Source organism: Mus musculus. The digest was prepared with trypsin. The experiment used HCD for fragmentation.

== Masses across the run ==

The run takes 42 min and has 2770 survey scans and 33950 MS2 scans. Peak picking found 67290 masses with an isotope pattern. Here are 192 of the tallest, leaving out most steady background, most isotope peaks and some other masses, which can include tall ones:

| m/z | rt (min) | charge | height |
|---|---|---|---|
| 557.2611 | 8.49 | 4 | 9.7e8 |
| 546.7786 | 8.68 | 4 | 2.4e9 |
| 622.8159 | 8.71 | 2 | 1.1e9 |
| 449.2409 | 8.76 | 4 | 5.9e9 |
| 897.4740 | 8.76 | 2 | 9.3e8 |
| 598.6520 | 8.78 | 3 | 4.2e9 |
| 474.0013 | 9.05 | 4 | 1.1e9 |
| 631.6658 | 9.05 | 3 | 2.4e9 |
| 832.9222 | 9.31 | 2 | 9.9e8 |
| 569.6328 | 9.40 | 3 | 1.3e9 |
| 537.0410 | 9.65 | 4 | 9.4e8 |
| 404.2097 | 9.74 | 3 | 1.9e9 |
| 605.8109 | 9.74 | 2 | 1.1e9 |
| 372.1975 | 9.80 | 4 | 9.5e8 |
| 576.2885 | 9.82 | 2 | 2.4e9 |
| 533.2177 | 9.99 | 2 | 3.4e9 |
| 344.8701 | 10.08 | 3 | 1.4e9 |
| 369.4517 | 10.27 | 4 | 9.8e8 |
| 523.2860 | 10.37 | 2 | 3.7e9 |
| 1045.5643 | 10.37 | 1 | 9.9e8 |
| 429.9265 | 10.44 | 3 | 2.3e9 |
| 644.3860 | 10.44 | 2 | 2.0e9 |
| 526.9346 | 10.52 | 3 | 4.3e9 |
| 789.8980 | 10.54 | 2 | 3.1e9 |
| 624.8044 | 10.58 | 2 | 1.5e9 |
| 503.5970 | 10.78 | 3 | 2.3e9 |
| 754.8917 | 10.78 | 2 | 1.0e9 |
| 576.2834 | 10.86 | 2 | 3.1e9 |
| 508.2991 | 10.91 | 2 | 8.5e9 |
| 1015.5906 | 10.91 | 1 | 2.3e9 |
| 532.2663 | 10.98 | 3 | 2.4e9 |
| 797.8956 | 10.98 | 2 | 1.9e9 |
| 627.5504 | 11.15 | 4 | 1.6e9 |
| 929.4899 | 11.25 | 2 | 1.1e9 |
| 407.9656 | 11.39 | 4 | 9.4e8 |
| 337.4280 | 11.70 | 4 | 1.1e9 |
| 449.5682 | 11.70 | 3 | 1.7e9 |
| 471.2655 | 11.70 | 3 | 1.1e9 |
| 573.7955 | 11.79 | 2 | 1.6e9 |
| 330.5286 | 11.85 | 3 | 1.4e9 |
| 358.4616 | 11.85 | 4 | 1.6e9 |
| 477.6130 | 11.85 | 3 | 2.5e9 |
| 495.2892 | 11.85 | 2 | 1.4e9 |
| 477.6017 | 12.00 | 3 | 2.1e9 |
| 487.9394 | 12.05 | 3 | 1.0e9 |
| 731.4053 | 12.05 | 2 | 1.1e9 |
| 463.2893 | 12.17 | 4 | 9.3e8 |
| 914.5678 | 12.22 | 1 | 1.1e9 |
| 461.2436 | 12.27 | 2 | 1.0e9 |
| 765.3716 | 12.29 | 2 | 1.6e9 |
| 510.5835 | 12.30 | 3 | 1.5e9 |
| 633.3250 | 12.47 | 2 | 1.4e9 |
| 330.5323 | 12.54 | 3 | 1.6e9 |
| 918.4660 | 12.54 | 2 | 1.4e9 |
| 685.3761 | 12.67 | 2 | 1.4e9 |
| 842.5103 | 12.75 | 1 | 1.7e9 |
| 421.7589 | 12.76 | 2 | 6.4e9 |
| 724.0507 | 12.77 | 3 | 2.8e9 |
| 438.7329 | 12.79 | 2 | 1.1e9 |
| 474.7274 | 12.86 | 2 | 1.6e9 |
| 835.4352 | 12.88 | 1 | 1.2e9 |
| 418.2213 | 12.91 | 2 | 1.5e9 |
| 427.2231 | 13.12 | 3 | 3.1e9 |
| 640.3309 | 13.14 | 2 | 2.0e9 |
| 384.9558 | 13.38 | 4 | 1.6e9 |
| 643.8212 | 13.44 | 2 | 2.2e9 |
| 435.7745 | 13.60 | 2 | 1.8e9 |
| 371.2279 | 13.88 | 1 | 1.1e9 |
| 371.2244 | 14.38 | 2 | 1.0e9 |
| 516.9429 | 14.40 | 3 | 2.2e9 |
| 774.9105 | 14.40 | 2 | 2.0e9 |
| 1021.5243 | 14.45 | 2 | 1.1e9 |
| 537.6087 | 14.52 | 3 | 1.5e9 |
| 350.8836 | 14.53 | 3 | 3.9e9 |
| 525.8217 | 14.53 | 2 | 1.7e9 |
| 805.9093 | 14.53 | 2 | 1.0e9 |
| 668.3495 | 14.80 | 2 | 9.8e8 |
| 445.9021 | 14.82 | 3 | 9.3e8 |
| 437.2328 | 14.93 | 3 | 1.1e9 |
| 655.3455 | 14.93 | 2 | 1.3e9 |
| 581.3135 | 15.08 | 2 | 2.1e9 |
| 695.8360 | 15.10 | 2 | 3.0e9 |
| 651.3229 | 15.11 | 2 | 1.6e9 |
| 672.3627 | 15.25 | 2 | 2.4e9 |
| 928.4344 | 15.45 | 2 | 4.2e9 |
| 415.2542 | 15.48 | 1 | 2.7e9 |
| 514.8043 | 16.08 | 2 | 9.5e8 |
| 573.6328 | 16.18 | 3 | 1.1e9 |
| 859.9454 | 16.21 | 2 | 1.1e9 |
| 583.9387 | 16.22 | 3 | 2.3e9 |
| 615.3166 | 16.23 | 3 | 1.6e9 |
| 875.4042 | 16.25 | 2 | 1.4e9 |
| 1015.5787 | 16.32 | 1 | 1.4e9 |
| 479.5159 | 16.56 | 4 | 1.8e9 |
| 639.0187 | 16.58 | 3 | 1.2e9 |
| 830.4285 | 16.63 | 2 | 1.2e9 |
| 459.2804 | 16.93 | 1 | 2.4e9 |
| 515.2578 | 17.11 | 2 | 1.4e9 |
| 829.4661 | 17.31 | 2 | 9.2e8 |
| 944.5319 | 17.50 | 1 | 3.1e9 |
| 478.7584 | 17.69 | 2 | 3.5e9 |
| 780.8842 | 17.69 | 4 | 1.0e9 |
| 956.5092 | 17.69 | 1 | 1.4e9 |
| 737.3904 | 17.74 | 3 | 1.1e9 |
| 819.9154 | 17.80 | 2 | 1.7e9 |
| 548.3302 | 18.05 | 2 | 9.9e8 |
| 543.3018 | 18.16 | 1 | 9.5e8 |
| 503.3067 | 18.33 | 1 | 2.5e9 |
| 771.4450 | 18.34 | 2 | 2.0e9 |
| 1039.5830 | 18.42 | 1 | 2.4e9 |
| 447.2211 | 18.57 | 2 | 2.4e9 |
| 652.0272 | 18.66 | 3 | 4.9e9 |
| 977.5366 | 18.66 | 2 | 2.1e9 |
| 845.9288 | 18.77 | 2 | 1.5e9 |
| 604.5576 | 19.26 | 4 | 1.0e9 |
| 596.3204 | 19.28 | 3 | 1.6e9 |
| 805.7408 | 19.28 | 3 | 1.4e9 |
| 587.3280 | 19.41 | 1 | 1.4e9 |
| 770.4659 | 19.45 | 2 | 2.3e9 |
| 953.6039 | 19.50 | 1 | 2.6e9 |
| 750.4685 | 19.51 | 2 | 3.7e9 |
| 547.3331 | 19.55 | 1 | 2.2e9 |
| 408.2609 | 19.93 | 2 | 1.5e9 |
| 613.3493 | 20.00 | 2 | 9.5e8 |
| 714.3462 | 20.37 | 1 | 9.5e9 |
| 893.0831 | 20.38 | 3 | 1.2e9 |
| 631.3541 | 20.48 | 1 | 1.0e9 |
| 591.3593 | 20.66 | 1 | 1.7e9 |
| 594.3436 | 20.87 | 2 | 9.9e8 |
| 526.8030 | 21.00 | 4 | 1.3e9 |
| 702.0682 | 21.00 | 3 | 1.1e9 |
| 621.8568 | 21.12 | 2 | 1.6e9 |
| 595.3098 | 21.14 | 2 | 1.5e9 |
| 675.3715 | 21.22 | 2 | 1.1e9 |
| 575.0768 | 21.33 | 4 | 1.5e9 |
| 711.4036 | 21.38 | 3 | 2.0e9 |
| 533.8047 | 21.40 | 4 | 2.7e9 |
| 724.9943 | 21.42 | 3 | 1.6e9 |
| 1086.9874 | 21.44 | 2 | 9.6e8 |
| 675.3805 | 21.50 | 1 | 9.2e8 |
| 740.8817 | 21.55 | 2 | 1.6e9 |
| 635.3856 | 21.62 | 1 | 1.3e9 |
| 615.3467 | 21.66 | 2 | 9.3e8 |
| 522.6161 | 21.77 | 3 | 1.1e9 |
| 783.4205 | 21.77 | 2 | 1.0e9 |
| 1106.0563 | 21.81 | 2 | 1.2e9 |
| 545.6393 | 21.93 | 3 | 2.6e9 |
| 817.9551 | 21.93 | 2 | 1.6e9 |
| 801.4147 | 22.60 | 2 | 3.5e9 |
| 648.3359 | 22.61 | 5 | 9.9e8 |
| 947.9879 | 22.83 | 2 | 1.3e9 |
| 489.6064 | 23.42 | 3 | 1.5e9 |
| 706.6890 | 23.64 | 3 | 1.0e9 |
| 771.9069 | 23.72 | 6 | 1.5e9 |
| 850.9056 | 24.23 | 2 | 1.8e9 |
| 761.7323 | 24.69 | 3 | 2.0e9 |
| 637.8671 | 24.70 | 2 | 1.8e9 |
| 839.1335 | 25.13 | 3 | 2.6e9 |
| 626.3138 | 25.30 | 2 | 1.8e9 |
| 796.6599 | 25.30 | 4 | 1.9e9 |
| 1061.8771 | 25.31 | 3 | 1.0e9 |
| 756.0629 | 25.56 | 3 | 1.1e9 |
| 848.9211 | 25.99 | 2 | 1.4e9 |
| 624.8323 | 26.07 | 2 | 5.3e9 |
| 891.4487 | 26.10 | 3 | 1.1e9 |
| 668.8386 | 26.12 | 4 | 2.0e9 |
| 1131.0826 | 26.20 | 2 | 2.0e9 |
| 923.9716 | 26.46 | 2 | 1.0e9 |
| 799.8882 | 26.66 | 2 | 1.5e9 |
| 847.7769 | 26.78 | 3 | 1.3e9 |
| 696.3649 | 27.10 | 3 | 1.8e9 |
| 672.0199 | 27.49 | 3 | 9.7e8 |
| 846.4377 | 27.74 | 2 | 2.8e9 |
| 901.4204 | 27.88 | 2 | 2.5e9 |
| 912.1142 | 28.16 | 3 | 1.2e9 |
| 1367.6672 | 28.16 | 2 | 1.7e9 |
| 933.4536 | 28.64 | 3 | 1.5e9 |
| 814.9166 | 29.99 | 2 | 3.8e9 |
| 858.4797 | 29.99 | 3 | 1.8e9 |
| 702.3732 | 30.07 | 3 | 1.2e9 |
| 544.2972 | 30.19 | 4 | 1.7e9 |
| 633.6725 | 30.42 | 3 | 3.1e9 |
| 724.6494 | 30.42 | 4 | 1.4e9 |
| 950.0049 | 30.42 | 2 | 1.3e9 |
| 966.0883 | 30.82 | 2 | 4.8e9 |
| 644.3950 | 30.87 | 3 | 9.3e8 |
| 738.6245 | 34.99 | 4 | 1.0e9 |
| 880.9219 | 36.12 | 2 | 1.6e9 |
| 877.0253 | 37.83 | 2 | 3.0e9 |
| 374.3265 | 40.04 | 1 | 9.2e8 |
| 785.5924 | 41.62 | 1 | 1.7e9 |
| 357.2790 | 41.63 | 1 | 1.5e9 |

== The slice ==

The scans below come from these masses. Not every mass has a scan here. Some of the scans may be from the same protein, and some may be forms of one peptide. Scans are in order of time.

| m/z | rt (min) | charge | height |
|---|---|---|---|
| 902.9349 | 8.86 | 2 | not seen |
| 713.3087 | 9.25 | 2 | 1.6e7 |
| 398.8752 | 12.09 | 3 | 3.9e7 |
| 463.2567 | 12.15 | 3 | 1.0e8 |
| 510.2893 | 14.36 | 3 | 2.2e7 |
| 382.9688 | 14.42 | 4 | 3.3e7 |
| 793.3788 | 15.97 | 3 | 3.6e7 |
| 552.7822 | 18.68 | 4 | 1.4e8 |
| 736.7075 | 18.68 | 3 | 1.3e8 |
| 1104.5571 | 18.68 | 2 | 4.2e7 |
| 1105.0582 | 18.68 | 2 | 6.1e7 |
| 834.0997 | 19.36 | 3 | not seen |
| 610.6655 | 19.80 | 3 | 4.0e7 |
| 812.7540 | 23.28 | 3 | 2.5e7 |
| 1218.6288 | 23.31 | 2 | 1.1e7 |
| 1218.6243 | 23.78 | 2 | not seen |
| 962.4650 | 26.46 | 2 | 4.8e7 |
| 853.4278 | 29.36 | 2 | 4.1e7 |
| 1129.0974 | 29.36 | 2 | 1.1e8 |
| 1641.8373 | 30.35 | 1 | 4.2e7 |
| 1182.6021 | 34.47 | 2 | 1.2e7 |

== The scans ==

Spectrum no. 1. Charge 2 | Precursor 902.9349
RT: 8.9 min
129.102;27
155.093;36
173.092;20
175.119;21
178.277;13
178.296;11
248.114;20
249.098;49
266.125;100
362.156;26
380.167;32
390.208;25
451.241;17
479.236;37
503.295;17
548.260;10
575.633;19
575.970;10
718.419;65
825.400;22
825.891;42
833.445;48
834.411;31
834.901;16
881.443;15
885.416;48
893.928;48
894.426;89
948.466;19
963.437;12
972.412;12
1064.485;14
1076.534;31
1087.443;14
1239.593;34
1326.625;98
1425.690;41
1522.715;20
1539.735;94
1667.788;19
Peak identities: 175.12 y1 +R | 390.21 y3 +SQ | 503.30 y4 +L | 718.42 y6 +SK | 833.45 y7 +D | 948.47 y8 +D | 1076.53 y9 +Q | 1239.59 y10 +Y | 1326.63 y11 +S | 1425.69 y12 +V | 1539.74 y13 +N | 1667.79 y14 +Q | 266.13 b2 +HQ | 380.17 b3 +N | 479.24 b4 +V | 972.41 b8 | 1087.44 b9 +D | 1522.72 y13-NH3 | 825.40 y14-H2O++ | 825.89 y14-NH3++ | 248.11 b2-H2O | 249.10 b2-NH3 | 362.16 b3-H2O | 548.26 b5-H2O | 451.24 a4 | 893.93 p-H2O++ | 894.43 p-NH3++
Peptide: HQNVSYQDDSKLSQR
Confidence: confident
Protein: L-aminoadipate-semialdehyde dehydrogenase-phosphopantetheinyl transferase (Aasdhppt, Q9CQF6)

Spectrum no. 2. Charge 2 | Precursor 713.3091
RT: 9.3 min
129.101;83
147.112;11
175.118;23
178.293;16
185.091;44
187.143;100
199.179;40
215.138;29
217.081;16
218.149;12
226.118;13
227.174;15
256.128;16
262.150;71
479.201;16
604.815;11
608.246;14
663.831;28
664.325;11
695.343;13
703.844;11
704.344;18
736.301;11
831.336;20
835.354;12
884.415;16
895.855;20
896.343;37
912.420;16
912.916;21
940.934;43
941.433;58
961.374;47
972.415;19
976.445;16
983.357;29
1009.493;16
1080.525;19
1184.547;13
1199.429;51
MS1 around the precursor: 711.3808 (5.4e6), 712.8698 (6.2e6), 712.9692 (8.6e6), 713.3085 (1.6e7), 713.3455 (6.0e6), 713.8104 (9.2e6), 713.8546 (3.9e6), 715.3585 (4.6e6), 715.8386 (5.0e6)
Peak identities: 175.12 y1 +R | 479.20 y4 +SC[Carbamidomethyl]G | 608.25 y5 +E | 736.30 y6 +Q | 896.34 y7 +C[Carbamidomethyl] | 983.36 y8 +S | 1199.43 y10 +SE | 227.17 b2 +LL | 199.18 a2
Peptide: LLSESC[Carbamidomethyl]QESC[Carbamidomethyl]GR
Confidence: confident
Protein: Speriolin-like protein (Spatc1l, Q9D9W0)

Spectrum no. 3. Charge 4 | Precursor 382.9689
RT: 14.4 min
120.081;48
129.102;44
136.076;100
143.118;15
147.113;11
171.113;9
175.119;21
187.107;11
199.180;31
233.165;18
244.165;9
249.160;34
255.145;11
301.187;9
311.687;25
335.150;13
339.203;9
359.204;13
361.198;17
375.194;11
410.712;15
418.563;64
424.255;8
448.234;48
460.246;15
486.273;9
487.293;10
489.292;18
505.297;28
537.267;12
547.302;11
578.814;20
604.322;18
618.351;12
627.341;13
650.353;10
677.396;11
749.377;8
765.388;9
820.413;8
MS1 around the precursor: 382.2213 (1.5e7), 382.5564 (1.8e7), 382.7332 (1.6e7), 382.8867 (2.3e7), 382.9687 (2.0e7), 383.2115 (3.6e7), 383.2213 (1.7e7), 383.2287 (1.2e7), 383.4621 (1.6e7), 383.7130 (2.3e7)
Peak identities: 147.11 y1 +K | 244.17 y2 +P | 677.40 y6 | 339.20 y6++ | 424.26 y8++ +GL | 129.10 y1-H2O | 120.08 immonium F | 136.08 immonium Y
Peptide: YYKNIGLGFKTPK
Confidence: probable
Protein: Small ribosomal subunit protein uS17 (Rps11, P62281)

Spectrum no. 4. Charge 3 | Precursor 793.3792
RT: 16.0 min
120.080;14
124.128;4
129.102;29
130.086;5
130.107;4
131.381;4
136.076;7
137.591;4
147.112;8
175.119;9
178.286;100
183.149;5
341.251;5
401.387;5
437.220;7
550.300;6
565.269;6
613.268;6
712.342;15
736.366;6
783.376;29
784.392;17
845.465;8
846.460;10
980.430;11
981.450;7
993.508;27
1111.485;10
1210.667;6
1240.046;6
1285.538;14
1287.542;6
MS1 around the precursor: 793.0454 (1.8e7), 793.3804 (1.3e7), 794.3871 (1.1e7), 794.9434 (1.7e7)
Peak identities: 147.11 y1 +K | 736.37 y6 | 980.43 y8 +DE | 1111.49 y9 +M | 1285.54 y11 +SS | 613.27 b5 | 712.34 b6 +V | 783.38 b7 +A | 993.51 b9 +PL | 129.10 y1-H2O | 130.09 y1-NH3 | 120.08 immonium F
Peptide: FAQEHVAPLVSSMDENSKMEK picked at isotope +1
Confidence: probable
Protein: Short/branched chain specific acyl-CoA dehydrogenase, mitochondrial (Acadsb, Q9DBL1)

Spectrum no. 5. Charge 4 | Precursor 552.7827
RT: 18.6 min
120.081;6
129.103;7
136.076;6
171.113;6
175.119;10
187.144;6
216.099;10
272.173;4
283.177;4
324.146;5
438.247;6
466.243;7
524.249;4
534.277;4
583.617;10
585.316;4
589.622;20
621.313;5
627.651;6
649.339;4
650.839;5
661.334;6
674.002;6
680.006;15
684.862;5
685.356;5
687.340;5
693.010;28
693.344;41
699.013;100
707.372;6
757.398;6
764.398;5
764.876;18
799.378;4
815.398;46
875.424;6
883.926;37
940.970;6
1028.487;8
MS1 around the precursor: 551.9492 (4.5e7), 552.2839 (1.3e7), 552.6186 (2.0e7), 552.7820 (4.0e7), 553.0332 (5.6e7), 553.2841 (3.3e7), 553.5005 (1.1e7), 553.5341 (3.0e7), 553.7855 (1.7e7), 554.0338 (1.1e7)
Peak identities: 175.12 y1 +R | 524.25 y4 +YGE | 1028.49 y8 | 649.34 y10++ +LR | 684.86 y11++ +A | 764.88 y12++ +C[Carbamidomethyl] | 815.40 y13++ +T | 883.93 y14++ +H | 589.62 y14+++ | 680.01 y17+++ +GTL | 699.01 y18+++ +G | 171.11 b2 +IG | 216.10 int GGT | 120.08 immonium F | 136.08 immonium Y
Peptide: IGGTLHTC[Carbamidomethyl]ALRPM[Oxidation]FIYGER
Confidence: probable
Could also be: IGGTLHTC[Carbamidomethyl]ALRPMYIYGER [unlikely]

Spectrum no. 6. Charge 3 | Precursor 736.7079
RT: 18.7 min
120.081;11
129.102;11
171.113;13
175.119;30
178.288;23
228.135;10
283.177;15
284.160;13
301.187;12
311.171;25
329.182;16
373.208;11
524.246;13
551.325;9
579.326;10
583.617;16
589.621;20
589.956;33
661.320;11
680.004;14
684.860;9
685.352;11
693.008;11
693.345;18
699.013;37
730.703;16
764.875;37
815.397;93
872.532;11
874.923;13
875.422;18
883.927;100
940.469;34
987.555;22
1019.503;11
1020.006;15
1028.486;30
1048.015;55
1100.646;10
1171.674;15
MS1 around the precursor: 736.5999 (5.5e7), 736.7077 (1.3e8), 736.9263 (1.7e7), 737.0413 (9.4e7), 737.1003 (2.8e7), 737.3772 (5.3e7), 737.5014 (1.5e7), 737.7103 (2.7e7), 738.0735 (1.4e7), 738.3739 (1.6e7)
Same neutral mass as scan 5, at another charge and at about the same time. The peaks in common include scan 5's y4, y8, y11++, y12++, y13++, y14++, y17+++ and y18+++.
Peak identities: 175.12 y1 +R | 524.25 y4 +YGE | 1028.49 y8 | 684.86 y11++ +ALR | 764.88 y12++ +C[Carbamidomethyl] | 815.40 y13++ +T | 883.93 y14++ +H | 940.47 y15++ +L | 1019.50 y17++ +GT | 680.00 y17+++ | 1048.02 y18++ +G | 699.01 y18+++ | 171.11 b2 +IG | 228.14 b3 +G | 329.18 b4 +T | 579.33 b6 +LH | 874.92 y14-H2O++ | 875.42 y14-NH3++ | 311.17 b4-H2O | 301.19 a4 | 730.70 p-H2O+++ | 120.08 immonium F | 1020.01 y17++ 13C
Peptide: IGGTLHTC[Carbamidomethyl]ALRPM[Oxidation]FIYGER
Confidence: probable
Could also be: IGGTLHTC[Carbamidomethyl]ALRPMYIYGER [unlikely]

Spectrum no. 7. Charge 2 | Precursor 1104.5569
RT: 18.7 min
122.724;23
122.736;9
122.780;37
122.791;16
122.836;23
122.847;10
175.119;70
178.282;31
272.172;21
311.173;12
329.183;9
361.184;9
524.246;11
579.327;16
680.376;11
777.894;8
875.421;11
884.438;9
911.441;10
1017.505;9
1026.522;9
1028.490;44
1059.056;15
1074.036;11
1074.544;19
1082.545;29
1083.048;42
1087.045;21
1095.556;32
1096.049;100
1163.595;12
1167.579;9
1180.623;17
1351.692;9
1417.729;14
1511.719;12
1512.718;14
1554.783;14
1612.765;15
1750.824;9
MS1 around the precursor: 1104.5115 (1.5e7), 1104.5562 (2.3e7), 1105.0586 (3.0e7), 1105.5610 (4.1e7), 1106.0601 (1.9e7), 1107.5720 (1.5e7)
Same neutral mass as scan 5, in a different charge state and at about the same time. Shared peaks include that scan's y1, y4 and y8.
Peak identities: 175.12 y1 +R | 361.18 y3 +GE | 524.25 y4 +Y | 1028.49 y8 | 329.18 b4 | 579.33 b6 +LH | 680.38 b7 +T | 911.44 b9 +C[Carbamidomethyl]A | 1180.62 b11 +LR | 1017.51 b18++ | 1167.58 y9-NH3 | 1351.69 y11-NH3 | 1511.72 y12-NH3 | 1612.77 y13-NH3 | 875.42 y14-NH3++ | 311.17 b4-H2O | 1163.60 b11-NH3 | 777.89 b14-NH3++ | 1095.56 p-H2O++ | 1096.05 p-NH3++ | 1512.72 y12-NH3 13C
Peptide: IGGTLHTC[Carbamidomethyl]ALRPM[Oxidation]FIYGER
Confidence: likely
Could also be: IGGTLHTC[Carbamidomethyl]ALRPMYIYGER [unlikely]

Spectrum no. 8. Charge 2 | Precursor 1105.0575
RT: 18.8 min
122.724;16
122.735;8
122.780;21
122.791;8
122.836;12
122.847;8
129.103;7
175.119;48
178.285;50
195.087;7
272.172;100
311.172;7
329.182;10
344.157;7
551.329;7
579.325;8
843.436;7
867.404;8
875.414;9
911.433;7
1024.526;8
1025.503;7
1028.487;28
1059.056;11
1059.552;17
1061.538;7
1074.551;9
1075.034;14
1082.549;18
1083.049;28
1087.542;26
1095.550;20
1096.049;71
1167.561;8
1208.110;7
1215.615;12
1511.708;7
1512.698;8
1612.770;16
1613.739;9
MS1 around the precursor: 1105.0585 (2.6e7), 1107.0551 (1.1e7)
Peak identities: 175.12 y1 +R | 1028.49 y8 | 329.18 b4 | 579.33 b6 +LH | 911.43 b9 +TC[Carbamidomethyl]A | 1024.53 b10 +L | 344.16 y3-NH3 | 1167.56 y9-NH3 | 1511.71 y12-NH3 | 1612.77 y13-NH3 | 875.41 y14-NH3++ | 311.17 b4-H2O | 551.33 a6 | 1095.55 p-H2O++ | 1096.05 p-NH3++
Peptide: IGGTLHTC[Carbamidomethyl]ALRPMYIYGER picked at isotope +1
Confidence: likely
Could also be: IGGTLHTC[Carbamidomethyl]ALRPM[Oxidation]FIYGER picked at isotope +1 [unlikely]
Protein: 3 beta-hydroxysteroid dehydrogenase/Delta 5-->4-isomerase type 6 (Hsd3b6, O35469), if the peptide is right

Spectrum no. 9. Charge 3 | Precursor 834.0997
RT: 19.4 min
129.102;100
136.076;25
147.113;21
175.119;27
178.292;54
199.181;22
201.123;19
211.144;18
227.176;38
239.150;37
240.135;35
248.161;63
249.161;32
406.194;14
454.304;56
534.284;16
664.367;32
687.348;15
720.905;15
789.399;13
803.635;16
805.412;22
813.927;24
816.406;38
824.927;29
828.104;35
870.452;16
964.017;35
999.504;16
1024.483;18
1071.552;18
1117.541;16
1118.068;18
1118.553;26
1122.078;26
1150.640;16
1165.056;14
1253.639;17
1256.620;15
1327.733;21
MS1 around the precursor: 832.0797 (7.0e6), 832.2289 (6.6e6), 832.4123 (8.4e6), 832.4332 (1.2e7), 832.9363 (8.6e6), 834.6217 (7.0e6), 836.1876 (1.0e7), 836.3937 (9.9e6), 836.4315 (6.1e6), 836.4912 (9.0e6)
Peak identities: 147.11 y1 +K | 248.16 y2 +T | 999.50 y8 | 1256.62 y10 +EQ | 813.93 y14++ | 870.45 y15++ +I | 1071.55 y18++ +SEW | 1122.08 y19++ +T | 129.10 y1-H2O | 805.41 y14-NH3++ | 239.15 b2-H2O | 240.14 b2-NH3 | 1118.07 b19-NH3++ | 828.10 p-NH3+++
Peptide: QKTSEWIGTLVEQHRETLDTK picked at isotope +1
Confidence: probable
Protein: 3 beta-hydroxysteroid dehydrogenase/Delta 5-->4-isomerase type 6 (Hsd3b6, O35469) (or a close relative)

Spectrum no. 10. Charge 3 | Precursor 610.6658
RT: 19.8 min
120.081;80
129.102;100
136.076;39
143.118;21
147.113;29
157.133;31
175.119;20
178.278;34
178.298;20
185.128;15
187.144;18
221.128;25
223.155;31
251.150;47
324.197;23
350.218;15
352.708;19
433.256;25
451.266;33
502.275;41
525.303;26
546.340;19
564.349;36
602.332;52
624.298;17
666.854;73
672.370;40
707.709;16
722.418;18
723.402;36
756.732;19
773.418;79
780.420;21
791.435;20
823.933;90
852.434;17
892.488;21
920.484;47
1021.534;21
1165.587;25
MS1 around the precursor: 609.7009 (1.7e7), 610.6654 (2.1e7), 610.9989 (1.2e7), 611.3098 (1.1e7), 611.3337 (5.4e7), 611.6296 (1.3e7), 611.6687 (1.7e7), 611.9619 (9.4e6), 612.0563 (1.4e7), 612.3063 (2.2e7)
Peak identities: 147.11 y1 +K | 525.30 y4 +SYK | 672.37 y5 +F | 773.42 y6 +T | 920.48 y7 +F | 1021.53 y8 +T | 1165.59 y10 +GS | 251.15 b2 +HL | 350.22 b3 +V | 451.27 b4 +T | 564.35 b5 +L | 722.42 b7 +TG | 129.10 y1-H2O | 433.26 b4-H2O | 546.34 b5-H2O | 324.20 b6-H2O++ | 352.71 b7-H2O++ | 791.44 b8-H2O | 892.49 b9-H2O | 223.16 a2 | 120.08 immonium F | 136.08 immonium Y
Peptide: HLVTLTGSTFTFSYKK
Confidence: confident
Protein: 3 beta-hydroxysteroid dehydrogenase/Delta 5-->4-isomerase type 6 (Hsd3b6, O35469)

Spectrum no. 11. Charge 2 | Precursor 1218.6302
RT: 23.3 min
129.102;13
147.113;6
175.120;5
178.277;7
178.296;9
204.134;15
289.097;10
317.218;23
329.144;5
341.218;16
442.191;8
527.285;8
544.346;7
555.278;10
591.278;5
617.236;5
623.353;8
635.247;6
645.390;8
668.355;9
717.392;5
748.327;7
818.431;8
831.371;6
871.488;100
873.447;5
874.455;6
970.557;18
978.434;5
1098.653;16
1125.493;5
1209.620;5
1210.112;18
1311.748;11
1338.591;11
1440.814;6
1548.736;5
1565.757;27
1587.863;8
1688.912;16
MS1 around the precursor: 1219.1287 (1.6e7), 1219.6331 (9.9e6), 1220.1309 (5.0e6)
Peak identities: 147.11 y1 +K | 204.13 y2 +G | 317.22 y3 +L | 544.35 y5 +NI | 645.39 y6 +T | 871.49 y8 +PE | 970.56 y9 +V | 1098.65 y10 +K | 1311.75 y12 +NV | 1440.81 y13 +E | 1587.86 y14 +F | 1688.91 y15 +T | 635.25 b6 | 748.33 b7 +L | 1125.49 b10 +TFE | 1338.59 b12 +NV | 1565.76 b14 +KV | 129.10 y1-H2O | 329.14 b4-H2O | 617.24 b6-H2O | 831.37 b8-H2O | 978.43 b9-H2O | 1548.74 b14-NH3 | 1209.62 p-H2O++ | 1210.11 p-NH3++ | 289.10 int C[Carbamidomethyl]Q | 341.22 int NIL | 442.19 int PETN | 555.28 int PETNI
Peptide: ASSTC[Carbamidomethyl]QLTFENVKVPETNILGK
Confidence: confident
Protein: Short/branched chain specific acyl-CoA dehydrogenase, mitochondrial (Acadsb, Q9DBL1)

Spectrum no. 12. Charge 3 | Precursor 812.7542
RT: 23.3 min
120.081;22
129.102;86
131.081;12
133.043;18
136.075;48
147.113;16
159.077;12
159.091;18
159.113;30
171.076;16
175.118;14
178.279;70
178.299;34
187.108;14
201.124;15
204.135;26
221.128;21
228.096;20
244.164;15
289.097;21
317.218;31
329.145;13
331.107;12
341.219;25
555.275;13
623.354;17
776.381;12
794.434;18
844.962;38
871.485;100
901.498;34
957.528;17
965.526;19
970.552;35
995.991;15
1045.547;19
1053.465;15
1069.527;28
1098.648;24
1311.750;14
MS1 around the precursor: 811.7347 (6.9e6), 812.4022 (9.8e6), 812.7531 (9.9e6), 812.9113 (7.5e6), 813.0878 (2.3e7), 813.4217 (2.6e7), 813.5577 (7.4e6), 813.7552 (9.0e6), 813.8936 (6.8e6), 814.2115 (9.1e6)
The same neutral mass as scan 11, at another charge and at about the same time. Shared peaks include that scan's y1, y2, y3, y8, y9, y10 and y12.
Peak identities: 147.11 y1 +K | 204.14 y2 +G | 317.22 y3 +L | 159.11 y3++ | 871.49 y8 | 970.55 y9 +V | 1098.65 y10 +K | 1311.75 y12 +NV | 794.43 y14++ +FE | 844.96 y15++ +T | 901.50 y16++ +L | 965.53 y17++ +Q | 1045.55 y18++ +C[Carbamidomethyl] | 159.08 b2 +AS | 129.10 y1-H2O | 187.11 y2-NH3 | 228.10 b3-H2O | 329.15 b4-H2O | 131.08 a2 | 289.10 int C[Carbamidomethyl]Q | 341.22 int NIL | 555.28 int PETNI | 120.08 immonium F | 133.04 immonium C(cam)
Peptide: ASSTC[Carbamidomethyl]QLTFENVKVPETNILGK
Confidence: confident
Protein: Short/branched chain specific acyl-CoA dehydrogenase, mitochondrial (Acadsb, Q9DBL1)

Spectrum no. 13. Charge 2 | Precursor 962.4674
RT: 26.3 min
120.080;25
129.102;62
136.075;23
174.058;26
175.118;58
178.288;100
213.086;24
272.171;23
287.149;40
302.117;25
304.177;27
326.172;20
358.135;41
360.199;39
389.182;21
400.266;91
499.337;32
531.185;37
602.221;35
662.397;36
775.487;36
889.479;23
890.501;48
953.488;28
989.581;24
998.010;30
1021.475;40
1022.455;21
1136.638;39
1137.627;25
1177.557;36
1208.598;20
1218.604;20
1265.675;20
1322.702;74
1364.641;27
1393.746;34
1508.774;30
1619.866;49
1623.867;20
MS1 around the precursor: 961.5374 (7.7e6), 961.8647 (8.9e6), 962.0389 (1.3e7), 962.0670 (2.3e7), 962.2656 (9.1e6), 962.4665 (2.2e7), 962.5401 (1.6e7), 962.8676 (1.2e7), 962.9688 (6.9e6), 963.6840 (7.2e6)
Peak identities: 400.27 y3 +PRK | 499.34 y4 +V | 662.40 y5 +Y | 775.49 y6 +L | 890.50 y7 +D | 989.58 y8 +V | 1136.64 y9 +F | 1265.68 y10 +E | 1322.70 y11 +G | 1393.75 y12 +A | 1508.77 y13 +D | 174.06 b1 +[Acetyl]-M | 302.12 b2 +Q | 531.19 b4 +ND | 602.22 b5 +A | 129.10 y1-H2O | 358.14 int QND | 120.08 immonium F | 136.08 immonium Y
Peptide: [Acetyl]-MQNDAGEFVDLYVPRK
Confidence: confident
Protein: Small ribosomal subunit protein eS21 (Rps21, Q9CQR2)

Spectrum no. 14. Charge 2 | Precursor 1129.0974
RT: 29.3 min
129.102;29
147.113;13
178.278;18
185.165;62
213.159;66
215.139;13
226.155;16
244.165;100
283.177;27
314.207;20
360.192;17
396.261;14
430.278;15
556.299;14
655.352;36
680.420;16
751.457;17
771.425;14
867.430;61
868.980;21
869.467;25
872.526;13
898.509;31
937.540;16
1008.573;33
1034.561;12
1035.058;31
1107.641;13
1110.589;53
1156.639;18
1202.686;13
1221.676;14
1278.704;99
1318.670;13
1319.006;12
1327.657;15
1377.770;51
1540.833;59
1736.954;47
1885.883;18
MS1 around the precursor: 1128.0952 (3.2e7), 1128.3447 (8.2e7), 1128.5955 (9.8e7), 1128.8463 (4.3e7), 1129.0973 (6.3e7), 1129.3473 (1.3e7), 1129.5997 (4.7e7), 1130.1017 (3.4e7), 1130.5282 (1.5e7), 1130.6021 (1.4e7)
Peak identities: 430.28 y4 | 680.42 y6 +HI | 751.46 y7 +A | 937.54 y8 +W | 1008.57 y9 +A | 1107.64 y10 +V | 1221.68 y11 +N | 1278.70 y12 +G | 1377.77 y13 +V | 1540.83 y14 +Y | 1736.95 y16 +PV | 868.98 y16++ | 360.19 int PVY
Peptide: FSTANPVYVGNVAWAHILAAR
Confidence: confident
Protein: 3 beta-hydroxysteroid dehydrogenase/Delta 5-->4-isomerase type 6 (Hsd3b6, O35469) (or a close relative)

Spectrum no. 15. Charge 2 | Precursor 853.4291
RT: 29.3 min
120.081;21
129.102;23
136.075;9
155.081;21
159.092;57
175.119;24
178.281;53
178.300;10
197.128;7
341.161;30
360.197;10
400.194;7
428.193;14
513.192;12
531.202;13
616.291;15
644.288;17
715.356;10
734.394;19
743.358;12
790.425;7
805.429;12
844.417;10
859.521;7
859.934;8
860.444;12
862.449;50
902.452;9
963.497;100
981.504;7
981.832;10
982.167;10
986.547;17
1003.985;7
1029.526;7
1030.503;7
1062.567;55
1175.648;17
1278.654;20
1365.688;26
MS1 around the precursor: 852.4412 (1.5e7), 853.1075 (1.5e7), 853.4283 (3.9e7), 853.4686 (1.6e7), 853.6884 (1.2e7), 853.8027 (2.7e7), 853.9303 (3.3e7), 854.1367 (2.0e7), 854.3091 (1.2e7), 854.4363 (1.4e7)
Peak identities: 175.12 y1 +R | 360.20 y3 +GQ | 734.39 y7 | 805.43 y8 +A | 862.45 y9 +G | 963.50 y10 +T | 1062.57 y11 +V | 1175.65 y12 +L | 1278.65 y13 +C | 1365.69 y14 +S | 155.08 b2 +PG | 341.16 b3 +W | 428.19 b4 +S | 531.20 b5 +C | 644.29 b6 +L | 743.36 b7 +V | 513.19 b5-H2O | 400.19 a4 | 616.29 a6 | 715.36 a7 | 120.08 immonium F | 159.09 immonium W
Peptide: PGWSCLVTGAGGFLGQR
Confidence: confident
Protein: 3 beta-hydroxysteroid dehydrogenase/Delta 5-->4-isomerase type 6 (Hsd3b6, O35469) (or a close relative)

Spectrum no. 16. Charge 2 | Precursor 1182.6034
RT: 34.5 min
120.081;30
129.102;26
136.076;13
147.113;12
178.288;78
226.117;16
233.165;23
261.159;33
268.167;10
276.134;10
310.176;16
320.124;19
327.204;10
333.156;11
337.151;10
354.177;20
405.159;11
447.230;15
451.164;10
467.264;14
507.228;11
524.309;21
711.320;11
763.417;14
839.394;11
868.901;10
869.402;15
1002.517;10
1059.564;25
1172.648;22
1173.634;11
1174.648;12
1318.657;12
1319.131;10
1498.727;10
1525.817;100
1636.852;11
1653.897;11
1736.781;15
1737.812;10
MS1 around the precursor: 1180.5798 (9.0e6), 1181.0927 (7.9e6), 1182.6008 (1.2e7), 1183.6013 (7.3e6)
Peak identities: 147.11 y1 +K | 310.18 y2 +Y | 524.31 y4 +TL | 1059.56 y9 | 1172.65 y10 +L | 1525.82 y13 +PQQ | 763.42 y13++ | 1653.90 y14 +Q | 261.16 b2 +FL | 507.23 b4 +MD | 711.32 b6 +GF | 129.10 y1-H2O | 1636.85 y14-NH3 | 233.17 a2 | 226.12 int QP | 276.13 int FQ | 320.12 int DGF | 333.16 int GFQ | 354.18 int QPQ | 451.16 int MDGF | 467.26 int PQQL | 120.08 immonium F | 136.08 immonium Y
Peptide: FLMDGFQPQQLSTYALTLYK
Confidence: probable
Protein: Rab-like protein 2A (Rabl2, E9Q9D5)

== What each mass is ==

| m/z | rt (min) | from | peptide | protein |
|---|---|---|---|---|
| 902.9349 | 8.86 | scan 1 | HQNVSYQDDSKLSQR | Aasdhppt |
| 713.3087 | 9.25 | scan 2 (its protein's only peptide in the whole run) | LLSESC[Carbamidomethyl]QESC[Carbamidomethyl]GR | Spatc1l (rests on one peptide) |
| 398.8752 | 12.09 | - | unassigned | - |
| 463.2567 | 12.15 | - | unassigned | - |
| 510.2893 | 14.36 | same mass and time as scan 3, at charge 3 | YYKNIGLGFKTPK | Rps11 |
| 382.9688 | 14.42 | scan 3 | YYKNIGLGFKTPK | Rps11 |
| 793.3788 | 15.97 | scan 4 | FAQEHVAPLVSSMDENSKMEK picked at isotope +1 | Acadsb |
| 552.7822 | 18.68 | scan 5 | IGGTLHTC[Carbamidomethyl]ALRPM[Oxidation]FIYGER | - |
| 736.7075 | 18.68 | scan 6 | IGGTLHTC[Carbamidomethyl]ALRPM[Oxidation]FIYGER | - |
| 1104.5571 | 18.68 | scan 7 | IGGTLHTC[Carbamidomethyl]ALRPM[Oxidation]FIYGER (uncertain) | - |
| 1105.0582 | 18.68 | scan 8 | IGGTLHTC[Carbamidomethyl]ALRPMYIYGER picked at isotope +1 (uncertain) | Hsd3b6, if the peptide is right |
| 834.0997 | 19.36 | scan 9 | QKTSEWIGTLVEQHRETLDTK picked at isotope +1 | Hsd3b6 (or a close relative) |
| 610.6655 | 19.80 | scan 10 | HLVTLTGSTFTFSYKK | Hsd3b6 |
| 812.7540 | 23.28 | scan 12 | ASSTC[Carbamidomethyl]QLTFENVKVPETNILGK | Acadsb |
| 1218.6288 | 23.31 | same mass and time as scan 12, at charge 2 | ASSTC[Carbamidomethyl]QLTFENVKVPETNILGK | Acadsb |
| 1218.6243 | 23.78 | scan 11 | ASSTC[Carbamidomethyl]QLTFENVKVPETNILGK | Acadsb |
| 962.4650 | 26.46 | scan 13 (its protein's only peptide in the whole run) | [Acetyl]-MQNDAGEFVDLYVPRK | Rps21 (rests on one peptide) |
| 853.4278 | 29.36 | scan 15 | PGWSCLVTGAGGFLGQR | Hsd3b6 (or a close relative) |
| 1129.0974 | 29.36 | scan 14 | FSTANPVYVGNVAWAHILAAR | Hsd3b6 (or a close relative) |
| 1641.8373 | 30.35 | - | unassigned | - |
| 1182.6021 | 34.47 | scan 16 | FLMDGFQPQQLSTYALTLYK | Rabl2 |

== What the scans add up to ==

- Scans 4, 11 and 12: 2 peptides of Short/branched chain specific acyl-CoA dehydrogenase, mitochondrial (Acadsb, Q9DBL1). These scans cover residues 71-91 and 257-278 of its 432 residues.
- Scans 9, 10, 14 and 15: 4 peptides of 3 beta-hydroxysteroid dehydrogenase/Delta 5-->4-isomerase type 6 (Hsd3b6, O35469). These scans cover residues 2-18, 218-238, 318-333 and 351-371 of its 373 residues. 3 of the peptides could also come from a close relative. Scan 8 may belong here too.